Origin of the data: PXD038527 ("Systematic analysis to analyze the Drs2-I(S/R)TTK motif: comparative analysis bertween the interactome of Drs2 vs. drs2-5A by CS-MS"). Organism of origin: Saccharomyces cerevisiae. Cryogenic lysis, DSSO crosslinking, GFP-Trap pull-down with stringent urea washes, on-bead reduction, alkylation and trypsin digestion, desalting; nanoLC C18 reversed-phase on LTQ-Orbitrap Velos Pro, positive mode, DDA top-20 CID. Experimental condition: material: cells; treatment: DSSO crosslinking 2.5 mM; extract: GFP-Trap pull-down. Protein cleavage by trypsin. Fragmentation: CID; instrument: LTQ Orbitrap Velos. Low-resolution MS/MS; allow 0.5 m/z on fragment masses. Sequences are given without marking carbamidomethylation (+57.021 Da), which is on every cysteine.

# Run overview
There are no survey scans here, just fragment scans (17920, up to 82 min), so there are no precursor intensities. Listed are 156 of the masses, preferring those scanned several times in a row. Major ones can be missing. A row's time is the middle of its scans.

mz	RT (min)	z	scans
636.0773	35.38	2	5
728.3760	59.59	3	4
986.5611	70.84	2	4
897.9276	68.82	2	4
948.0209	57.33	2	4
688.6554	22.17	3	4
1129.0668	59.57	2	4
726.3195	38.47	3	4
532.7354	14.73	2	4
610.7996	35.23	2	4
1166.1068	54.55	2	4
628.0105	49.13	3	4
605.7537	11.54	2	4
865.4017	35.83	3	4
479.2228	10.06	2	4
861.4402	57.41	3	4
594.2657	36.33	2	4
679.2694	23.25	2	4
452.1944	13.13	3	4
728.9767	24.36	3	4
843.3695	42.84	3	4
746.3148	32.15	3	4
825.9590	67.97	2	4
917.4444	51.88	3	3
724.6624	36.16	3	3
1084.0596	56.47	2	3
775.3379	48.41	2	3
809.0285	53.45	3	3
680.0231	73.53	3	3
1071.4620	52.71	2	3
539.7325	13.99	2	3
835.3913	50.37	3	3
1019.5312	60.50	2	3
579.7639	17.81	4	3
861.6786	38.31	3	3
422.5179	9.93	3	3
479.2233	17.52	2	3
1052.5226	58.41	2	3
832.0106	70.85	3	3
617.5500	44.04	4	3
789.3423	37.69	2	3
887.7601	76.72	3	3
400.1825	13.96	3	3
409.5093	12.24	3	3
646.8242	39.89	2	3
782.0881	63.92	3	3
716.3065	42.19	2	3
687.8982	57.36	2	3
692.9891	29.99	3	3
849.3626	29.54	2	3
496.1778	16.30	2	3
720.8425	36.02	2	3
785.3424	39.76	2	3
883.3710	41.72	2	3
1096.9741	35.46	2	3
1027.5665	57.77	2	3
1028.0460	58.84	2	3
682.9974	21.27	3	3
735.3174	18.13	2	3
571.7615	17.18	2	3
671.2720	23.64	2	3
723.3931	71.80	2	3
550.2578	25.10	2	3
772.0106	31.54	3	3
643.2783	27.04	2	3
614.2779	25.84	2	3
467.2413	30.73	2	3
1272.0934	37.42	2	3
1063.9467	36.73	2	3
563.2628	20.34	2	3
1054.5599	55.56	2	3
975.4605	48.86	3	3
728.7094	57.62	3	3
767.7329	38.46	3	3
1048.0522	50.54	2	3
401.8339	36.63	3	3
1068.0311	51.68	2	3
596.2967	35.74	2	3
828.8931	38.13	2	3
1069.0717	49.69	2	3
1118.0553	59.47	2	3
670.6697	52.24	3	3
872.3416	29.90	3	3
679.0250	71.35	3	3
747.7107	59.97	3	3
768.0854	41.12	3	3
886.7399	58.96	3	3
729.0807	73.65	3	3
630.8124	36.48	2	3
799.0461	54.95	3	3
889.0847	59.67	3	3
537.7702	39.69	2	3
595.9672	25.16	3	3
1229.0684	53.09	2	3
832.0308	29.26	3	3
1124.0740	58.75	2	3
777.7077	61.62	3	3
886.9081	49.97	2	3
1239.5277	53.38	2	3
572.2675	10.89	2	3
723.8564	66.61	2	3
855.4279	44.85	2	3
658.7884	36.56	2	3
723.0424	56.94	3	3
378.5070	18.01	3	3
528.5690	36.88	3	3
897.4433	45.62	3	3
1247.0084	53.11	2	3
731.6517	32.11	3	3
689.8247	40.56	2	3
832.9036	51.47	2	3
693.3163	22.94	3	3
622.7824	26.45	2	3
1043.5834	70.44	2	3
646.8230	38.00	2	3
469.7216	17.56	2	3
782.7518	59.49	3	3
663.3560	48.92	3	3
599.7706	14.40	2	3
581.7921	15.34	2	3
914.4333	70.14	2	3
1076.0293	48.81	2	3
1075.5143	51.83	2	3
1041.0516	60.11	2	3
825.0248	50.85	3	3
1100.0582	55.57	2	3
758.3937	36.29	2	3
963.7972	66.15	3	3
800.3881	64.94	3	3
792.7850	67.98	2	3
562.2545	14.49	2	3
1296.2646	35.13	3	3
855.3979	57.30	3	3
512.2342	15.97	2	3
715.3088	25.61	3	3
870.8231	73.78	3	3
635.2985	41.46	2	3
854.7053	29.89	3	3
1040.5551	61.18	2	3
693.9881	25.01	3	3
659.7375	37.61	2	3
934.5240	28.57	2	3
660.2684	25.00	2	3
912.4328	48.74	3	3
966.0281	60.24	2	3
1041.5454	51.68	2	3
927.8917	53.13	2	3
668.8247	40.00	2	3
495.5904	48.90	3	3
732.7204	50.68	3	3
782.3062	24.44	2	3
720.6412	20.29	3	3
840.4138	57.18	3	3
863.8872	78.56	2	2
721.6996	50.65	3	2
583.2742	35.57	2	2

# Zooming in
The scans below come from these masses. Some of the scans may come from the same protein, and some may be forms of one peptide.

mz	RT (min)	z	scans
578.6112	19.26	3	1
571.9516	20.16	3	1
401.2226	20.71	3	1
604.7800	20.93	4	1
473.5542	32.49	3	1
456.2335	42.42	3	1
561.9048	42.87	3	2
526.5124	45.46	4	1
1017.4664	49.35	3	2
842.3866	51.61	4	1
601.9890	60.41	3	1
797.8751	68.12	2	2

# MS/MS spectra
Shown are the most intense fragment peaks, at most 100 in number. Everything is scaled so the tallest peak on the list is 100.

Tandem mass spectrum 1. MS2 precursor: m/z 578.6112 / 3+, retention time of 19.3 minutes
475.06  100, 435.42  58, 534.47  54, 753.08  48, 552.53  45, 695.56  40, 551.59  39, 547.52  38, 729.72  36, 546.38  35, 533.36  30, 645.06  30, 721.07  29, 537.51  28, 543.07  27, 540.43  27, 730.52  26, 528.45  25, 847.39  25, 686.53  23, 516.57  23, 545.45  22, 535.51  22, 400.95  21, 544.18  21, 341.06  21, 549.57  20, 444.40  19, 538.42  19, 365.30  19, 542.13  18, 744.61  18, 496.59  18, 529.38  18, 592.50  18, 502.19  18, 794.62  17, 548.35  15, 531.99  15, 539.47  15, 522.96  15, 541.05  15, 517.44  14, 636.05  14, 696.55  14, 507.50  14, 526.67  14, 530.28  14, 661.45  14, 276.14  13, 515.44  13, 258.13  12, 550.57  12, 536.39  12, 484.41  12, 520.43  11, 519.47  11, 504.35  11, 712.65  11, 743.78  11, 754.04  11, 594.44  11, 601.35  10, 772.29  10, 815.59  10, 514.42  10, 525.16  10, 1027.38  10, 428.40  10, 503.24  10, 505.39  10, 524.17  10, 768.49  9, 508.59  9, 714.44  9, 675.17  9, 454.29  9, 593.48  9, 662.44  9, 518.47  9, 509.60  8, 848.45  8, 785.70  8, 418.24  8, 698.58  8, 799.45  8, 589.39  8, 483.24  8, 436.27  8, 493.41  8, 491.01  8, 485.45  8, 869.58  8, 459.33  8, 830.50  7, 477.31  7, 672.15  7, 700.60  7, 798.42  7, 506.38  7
Best candidate: DNDTSAKDGTPKVEEK - 0.99
Peak annotations:
753.08 → y14^2
695.56 → y13^2
551.59 → b11^2
729.72 → y6
533.36 → b5
645.06 → y12^2
847.39 → b8
502.19 → y9^2
794.62 → b15^2
276.14 → y2
504.35 → y4
714.44 → b7-H2O
848.45 → b8+i
869.58 → y8-H2O

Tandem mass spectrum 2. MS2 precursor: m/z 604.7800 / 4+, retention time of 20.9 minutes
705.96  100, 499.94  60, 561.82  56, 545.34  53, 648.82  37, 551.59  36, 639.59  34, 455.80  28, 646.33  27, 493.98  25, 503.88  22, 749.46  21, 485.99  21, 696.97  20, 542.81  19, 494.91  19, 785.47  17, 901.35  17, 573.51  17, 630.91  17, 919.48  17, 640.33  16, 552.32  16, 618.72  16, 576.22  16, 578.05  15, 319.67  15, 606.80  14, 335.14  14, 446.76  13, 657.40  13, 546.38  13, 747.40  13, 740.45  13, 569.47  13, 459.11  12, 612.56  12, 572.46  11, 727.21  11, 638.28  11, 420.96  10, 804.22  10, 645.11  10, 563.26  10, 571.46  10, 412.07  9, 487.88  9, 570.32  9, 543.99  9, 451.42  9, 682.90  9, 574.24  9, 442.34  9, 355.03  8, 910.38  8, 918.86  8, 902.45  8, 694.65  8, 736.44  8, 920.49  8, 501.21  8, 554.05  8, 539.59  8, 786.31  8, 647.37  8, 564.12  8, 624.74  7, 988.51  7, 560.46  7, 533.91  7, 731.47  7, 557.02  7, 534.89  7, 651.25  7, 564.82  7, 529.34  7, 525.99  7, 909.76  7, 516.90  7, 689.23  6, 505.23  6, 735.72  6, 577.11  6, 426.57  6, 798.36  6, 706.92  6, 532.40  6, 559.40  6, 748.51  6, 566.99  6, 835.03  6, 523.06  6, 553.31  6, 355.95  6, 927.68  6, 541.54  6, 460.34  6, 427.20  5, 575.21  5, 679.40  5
Best candidate: RAEGSHANSPDSSNSN[+0.9840]GTTPISTK - 0.95
Peak annotations:
499.94 → b15^3
561.82 → b11^2
545.34 → y5
648.82 → b13^2
639.59 → y19^3
455.80 → b9^2
646.33 → y6
749.46 → b15^2
919.48 → y9
319.67 → b6^2
335.14 → y3
546.38 → y5+i
747.40 → y7
638.28 → b6
910.38 → b9
920.49 → y9+i
501.21 → b5
647.37 → y6+i
988.51 → y10-H2O
748.51 → y7+i

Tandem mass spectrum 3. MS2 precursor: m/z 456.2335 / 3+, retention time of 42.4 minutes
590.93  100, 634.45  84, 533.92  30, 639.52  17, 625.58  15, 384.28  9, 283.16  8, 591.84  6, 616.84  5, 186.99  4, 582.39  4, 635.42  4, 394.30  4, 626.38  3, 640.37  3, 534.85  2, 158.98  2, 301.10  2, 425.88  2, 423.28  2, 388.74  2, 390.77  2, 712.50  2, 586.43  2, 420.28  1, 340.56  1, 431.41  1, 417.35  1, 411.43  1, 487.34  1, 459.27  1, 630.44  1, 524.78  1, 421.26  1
Best candidate: VSNWISDAYRR - 0.99
Peak annotations:
590.93 → y9^2
634.45 → y10^2
533.92 → y8^2
625.58 → y10-H2O^2
384.28 → y6^2
283.16 → b3-H2O or y4^2
186.99 → b2
394.30 → y9^3
301.10 → b3

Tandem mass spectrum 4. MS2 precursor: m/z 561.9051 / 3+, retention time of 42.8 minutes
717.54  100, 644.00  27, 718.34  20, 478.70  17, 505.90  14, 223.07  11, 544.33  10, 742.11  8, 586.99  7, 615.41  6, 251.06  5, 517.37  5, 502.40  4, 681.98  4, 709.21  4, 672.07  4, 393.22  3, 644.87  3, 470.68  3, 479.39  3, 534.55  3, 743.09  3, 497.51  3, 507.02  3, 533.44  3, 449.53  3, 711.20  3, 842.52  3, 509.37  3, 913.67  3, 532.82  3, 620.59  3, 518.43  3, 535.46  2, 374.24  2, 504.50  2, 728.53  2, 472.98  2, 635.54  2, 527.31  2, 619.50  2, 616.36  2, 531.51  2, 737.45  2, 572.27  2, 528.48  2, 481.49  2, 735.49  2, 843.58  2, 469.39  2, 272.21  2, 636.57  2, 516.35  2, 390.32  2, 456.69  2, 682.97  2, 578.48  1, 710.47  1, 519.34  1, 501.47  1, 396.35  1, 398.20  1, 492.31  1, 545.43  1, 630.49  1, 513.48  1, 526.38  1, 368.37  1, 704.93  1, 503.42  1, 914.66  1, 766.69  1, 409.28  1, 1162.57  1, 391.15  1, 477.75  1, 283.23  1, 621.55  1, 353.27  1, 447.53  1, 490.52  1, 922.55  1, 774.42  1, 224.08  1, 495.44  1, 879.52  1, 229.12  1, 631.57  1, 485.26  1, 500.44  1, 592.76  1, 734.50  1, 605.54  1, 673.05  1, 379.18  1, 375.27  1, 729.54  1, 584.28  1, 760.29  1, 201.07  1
Best candidate: SYFNCNYYYHPR - 0.99
Peak annotations:
717.54 → y10^2
644.00 → y9^2
478.70 → y10^3
223.07 → a2
586.99 → y8^2
251.06 → b2
672.07 → b5
673.05 → b5+i

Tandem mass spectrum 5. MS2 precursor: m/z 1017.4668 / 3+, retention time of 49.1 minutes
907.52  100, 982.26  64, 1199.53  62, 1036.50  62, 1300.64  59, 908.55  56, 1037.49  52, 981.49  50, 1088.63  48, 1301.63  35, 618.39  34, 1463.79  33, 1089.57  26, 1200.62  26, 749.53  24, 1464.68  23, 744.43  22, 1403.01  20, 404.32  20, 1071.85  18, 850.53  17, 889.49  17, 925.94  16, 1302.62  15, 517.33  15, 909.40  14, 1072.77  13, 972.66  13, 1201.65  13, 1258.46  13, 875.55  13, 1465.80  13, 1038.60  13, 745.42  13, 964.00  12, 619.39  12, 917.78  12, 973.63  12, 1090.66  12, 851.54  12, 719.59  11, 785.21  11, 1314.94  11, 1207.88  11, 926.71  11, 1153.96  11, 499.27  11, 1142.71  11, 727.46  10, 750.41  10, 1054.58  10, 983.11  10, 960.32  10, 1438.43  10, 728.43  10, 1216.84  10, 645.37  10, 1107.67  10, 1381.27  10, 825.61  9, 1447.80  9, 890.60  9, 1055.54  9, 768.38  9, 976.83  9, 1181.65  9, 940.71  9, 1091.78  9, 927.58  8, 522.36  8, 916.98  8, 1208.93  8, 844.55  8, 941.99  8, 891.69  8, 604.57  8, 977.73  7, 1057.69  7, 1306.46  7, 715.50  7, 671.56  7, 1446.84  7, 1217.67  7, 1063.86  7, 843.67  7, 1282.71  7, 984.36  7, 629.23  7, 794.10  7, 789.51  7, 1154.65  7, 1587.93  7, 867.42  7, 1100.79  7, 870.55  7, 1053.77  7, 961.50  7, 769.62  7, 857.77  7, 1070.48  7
Best candidate: no peptide assigned

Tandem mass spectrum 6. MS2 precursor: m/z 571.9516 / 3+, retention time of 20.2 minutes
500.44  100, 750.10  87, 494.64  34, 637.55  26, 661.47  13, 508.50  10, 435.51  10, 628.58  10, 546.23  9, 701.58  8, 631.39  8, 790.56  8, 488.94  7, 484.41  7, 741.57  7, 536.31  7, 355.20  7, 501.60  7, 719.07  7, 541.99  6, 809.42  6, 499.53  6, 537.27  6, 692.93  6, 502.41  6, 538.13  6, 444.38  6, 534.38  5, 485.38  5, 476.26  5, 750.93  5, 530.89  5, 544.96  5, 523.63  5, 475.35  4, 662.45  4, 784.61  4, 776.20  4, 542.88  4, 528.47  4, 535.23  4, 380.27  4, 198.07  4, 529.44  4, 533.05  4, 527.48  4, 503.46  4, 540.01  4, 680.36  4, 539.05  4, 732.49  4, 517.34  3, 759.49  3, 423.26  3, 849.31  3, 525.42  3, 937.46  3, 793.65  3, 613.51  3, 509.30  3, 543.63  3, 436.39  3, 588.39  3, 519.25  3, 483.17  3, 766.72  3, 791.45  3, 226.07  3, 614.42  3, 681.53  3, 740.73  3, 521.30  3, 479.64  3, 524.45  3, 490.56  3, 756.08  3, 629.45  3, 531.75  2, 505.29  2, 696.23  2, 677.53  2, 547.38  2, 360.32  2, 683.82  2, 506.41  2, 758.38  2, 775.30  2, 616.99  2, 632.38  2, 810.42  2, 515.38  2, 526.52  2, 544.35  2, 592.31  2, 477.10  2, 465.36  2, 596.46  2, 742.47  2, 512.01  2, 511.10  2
Best candidate: QSPQEQEQKQENLK - 0.99
Peak annotations:
500.44 → y12^3
750.10 → y12^2
494.64 → y12-H2O^3 or y12-NH3^3
637.55 → y10^2
508.50 → y8^2
435.51 → y7-H2O^2
628.58 → y10-H2O^2
631.39 → y5
759.49 → y6
632.38 → y5+i

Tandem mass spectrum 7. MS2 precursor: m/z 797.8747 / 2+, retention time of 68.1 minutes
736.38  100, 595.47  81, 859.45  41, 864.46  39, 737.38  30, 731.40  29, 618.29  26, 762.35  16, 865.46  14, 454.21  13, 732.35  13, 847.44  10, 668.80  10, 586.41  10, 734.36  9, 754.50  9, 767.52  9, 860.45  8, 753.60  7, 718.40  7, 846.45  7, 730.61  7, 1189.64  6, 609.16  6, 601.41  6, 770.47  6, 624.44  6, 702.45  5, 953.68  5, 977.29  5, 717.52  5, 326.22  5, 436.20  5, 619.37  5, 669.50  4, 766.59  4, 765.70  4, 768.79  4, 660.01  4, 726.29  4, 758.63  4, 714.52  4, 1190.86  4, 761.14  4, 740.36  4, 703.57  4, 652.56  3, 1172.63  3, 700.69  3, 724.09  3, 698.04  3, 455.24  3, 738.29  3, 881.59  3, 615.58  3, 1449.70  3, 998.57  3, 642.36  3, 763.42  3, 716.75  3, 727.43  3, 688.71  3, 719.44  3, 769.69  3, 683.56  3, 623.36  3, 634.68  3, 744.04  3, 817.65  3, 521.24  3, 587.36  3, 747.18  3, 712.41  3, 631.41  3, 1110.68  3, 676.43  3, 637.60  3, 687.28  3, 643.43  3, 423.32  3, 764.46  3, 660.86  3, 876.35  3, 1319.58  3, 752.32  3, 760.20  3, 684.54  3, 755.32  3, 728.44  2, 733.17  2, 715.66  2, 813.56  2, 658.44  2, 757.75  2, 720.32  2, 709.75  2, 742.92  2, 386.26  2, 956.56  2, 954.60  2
Best candidate: [-17.0265]-QFFPDLQPTDFEK - 0.99
Peak annotations:
736.38 → y6
595.47 → y10^2
859.45 → b7
864.46 → y7
737.38 → y6+i
731.40 → b6
618.29 → b5
865.46 → y7+i
732.35 → b6+i
847.44 → y7-NH3
668.80 → y11^2
586.41 → y10-H2O^2
860.45 → b7+i
718.40 → y6-H2O
846.45 → y7-H2O
1189.64 → y10
619.37 → b5+i
521.24 → y4-NH3
423.32 → y3
956.56 → b8

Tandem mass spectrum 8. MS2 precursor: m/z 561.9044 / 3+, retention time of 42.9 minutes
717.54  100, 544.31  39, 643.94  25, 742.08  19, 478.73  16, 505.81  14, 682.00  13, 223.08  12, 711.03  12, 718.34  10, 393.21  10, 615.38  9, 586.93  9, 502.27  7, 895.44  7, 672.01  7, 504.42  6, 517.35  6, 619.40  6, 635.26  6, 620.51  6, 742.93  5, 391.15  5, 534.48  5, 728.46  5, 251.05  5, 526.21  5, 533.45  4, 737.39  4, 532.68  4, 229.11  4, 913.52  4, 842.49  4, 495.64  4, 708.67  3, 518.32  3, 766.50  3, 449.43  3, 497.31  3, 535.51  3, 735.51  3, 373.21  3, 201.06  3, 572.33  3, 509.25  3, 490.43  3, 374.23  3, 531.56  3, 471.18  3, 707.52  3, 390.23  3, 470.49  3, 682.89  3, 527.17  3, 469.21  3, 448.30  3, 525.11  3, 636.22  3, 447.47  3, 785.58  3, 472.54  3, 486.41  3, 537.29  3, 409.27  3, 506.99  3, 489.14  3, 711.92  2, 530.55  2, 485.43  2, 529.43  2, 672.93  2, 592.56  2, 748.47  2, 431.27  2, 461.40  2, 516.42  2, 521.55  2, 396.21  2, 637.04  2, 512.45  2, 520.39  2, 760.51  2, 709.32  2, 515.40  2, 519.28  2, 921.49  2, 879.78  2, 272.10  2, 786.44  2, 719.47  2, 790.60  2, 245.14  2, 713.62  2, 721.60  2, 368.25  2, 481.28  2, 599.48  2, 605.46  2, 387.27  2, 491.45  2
Same precursor as scan 4 and at about the same time. The peaks in common include that scan's b2, y8^2, y9^2, y10^2 and y10^3.
Best candidate: SYFNCNYYYHPR - 0.99
Peak annotations:
717.54 → y10^2
643.94 → y9^2
478.73 → y10^3
223.08 → a2
586.93 → y8^2
251.05 → b2
572.33 → y4
409.27 → y3
272.10 → y2

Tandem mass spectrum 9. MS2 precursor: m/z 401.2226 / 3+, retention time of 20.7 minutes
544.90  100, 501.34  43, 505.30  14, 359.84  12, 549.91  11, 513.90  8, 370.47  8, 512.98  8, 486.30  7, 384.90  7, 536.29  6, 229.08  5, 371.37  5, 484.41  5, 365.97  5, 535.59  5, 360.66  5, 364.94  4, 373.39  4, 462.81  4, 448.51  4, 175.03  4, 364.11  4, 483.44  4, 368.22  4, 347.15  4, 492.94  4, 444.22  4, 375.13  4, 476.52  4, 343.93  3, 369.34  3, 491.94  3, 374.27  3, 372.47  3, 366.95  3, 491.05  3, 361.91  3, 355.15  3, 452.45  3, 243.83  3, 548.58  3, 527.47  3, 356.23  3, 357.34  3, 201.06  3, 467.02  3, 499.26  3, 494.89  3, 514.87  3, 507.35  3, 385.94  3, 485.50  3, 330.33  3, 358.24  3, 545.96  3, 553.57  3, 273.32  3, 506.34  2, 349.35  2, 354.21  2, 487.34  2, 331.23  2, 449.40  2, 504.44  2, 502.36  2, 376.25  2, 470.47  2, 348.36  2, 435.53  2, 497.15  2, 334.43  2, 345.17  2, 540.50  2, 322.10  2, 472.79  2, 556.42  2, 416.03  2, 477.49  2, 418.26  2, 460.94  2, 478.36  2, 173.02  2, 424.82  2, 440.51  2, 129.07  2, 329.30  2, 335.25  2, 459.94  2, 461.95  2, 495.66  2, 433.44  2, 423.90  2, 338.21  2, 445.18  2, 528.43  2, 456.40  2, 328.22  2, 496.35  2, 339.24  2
Best candidate: ISNEGSKPTIR - 0.75
Peak annotations:
544.90 → y10^2
501.34 → y9^2 or b5
505.30 → b10-H2O^2
486.30 → y4
487.34 → y4+i

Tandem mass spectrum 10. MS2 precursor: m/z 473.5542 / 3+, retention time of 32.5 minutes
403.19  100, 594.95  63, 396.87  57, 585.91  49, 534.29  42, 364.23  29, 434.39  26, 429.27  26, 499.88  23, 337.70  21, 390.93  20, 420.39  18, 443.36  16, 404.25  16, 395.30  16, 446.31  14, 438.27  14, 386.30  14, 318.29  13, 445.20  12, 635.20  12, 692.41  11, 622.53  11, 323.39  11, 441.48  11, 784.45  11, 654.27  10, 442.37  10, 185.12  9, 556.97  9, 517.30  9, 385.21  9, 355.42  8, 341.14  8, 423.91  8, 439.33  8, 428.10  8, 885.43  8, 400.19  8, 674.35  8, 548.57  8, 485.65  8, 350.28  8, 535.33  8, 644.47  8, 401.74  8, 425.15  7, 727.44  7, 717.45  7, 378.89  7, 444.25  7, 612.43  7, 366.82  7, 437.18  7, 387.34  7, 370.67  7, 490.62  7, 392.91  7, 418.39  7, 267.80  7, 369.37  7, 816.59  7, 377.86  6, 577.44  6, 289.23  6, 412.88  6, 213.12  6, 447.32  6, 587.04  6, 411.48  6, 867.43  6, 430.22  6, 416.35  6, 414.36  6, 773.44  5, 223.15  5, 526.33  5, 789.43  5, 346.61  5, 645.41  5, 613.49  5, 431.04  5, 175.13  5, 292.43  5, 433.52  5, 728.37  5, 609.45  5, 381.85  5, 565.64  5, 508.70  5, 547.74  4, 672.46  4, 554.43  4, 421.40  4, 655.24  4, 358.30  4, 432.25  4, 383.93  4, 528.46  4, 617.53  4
Best candidate: LVHDFN[+0.9840]GTMNNR - 0.98
Peak annotations:
403.19 → y3
594.95 → y10-H2O^2
534.29 → y4
364.23 → b6^2
434.39 → b8-H2O^2
499.88 → b9-H2O^2
443.36 → b8^2
395.30 → y7-H2O^2
318.29 → y5^2
635.20 → y5
692.41 → y6
784.45 → b7
185.12 → a2
556.97 → b10-H2O^2
517.30 → y4-NH3
385.21 → y3-H2O
355.42 → b6-H2O^2
885.43 → b8
350.28 → b3
727.44 → b6
612.43 → b5
289.23 → y2
213.12 → b2
175.13 → y1

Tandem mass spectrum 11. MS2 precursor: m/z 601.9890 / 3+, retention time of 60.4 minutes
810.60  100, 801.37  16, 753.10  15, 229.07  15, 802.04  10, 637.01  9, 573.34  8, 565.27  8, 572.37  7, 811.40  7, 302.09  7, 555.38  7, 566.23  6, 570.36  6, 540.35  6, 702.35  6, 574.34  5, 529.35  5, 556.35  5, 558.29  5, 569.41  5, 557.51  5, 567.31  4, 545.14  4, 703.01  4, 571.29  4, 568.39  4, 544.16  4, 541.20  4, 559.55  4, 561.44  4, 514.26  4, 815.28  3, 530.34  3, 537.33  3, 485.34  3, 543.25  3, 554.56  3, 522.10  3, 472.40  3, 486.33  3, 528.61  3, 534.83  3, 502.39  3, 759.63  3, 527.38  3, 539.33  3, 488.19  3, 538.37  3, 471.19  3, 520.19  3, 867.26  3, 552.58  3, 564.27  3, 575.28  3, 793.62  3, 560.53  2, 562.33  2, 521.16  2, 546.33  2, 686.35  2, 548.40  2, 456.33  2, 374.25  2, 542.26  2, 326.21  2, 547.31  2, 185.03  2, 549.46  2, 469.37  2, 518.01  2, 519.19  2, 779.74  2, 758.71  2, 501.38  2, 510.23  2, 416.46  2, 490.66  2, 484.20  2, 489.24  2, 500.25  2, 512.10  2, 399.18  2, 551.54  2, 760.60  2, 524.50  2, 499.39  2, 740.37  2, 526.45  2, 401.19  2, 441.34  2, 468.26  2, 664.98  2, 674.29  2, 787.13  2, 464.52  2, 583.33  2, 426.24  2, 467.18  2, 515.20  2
Best candidate: ALDTMSELKELAQNIK - 0.99
Peak annotations:
810.60 → y14^2
801.37 → y14-H2O^2
753.10 → y13^2
637.01 → y11^2
573.34 → y5
686.35 → y6
374.25 → y3

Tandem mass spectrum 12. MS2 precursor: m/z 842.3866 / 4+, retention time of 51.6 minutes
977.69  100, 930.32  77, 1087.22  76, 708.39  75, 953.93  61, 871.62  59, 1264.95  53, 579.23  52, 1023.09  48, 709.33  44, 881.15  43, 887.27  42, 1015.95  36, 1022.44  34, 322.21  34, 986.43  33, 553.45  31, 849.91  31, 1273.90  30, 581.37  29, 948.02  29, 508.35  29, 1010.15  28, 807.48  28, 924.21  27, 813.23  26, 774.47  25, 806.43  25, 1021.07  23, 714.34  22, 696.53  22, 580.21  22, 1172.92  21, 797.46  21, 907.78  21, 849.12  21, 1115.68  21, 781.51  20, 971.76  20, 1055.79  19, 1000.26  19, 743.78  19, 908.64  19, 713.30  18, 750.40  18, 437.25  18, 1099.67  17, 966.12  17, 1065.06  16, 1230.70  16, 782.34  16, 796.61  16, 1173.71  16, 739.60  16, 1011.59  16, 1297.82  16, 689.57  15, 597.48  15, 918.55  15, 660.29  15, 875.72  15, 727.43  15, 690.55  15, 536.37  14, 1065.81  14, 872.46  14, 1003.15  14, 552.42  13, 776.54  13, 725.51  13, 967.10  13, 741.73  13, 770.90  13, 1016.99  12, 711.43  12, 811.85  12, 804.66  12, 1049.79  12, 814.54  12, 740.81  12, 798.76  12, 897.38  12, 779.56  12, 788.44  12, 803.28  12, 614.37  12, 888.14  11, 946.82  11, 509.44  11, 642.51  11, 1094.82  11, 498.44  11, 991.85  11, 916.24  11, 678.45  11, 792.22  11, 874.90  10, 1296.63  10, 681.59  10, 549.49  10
Best candidate: KAMEEANPEDTEETLNKIEGDNSLEAADFR - 0.99
Peak annotations:
977.69 → b27^3
930.32 → b25^3
1087.22 → b19^2
708.39 → y6
953.93 → b26^3
871.62 → b8
579.23 → y5
709.33 → y6+i
887.27 → b24^3
1015.95 → b28^3
1022.44 → y9
322.21 → y2
1273.90 → b23^2
508.35 → y4
774.47 → b7
580.21 → y5+i
1115.68 → b20^2 or b10
437.25 → y3
966.12 → b17^2
1011.59 → y18^2
660.29 → b6
872.46 → b8+i
788.44 → b14^2
509.44 → y4+i

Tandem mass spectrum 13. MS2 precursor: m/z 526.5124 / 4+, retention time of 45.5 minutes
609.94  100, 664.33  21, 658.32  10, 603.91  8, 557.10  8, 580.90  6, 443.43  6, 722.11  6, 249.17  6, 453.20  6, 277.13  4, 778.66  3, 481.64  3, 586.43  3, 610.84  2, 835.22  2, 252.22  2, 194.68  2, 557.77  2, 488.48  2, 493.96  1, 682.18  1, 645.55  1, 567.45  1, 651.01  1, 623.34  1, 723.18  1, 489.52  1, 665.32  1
Best candidate: IYSALIDGHCEILDN[+0.9840]GRR - 0.95
Peak annotations:
609.94 → y16^3
664.33 → y11^2 or y17^3
658.32 → y17-H2O^3 or y17-NH3^3
603.91 → y16-H2O^3
557.10 → y14^3 or b10-H2O^2
580.90 → y15^3
443.43 → y11^3
722.11 → y12^2
249.17 → a2
277.13 → b2
778.66 → y13^2
481.64 → y12^3
835.22 → y14^2
252.22 → y4^2
194.68 → y3^2

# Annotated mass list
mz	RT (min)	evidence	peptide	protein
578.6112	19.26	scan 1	DNDTSAKDGTPKVEEK	CUE5
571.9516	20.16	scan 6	QSPQEQEQKQENLK	GNP1
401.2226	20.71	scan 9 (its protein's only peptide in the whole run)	ISNEGSKPTIR (uncertain)	AXL1, if the peptide is right (rests on one peptide)
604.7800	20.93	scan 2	RAEGSHANSPDSSNSN[+0.9840]GTTPISTK	GNP1
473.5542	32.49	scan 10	LVHDFN[+0.9840]GTMNNR	VPS45
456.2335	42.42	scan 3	VSNWISDAYRR	CUE5
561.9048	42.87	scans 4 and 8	SYFNCNYYYHPR	RMT2
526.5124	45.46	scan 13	IYSALIDGHCEILDN[+0.9840]GRR	FKS1
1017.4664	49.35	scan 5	no label	-
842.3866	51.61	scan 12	KAMEEANPEDTEETLNKIEGDNSLEAADFR	FKS1
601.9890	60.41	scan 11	ALDTMSELKELAQNIK	VPS54
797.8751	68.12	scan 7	[-17.0265]-QFFPDLQPTDFEK	SEC63

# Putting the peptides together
- Scans 1 and 3: 2 peptides of Ubiquitin-binding protein CUE5 (CUE5, Q08412). These scans cover residues 41-56 and 252-262 of its 411 residues.
- Scans 2 and 6: 2 peptides of High-affinity glutamine permease (GNP1, P48813). These scans cover residues 86-109 and 133-146 of its 663 residues.
- Scans 12 and 13: 2 peptides of 1,3-beta-glucan synthase component FKS1 (FKS1, P38631). These scans cover residues 259-288 and 1047-1064 of its 1876 residues.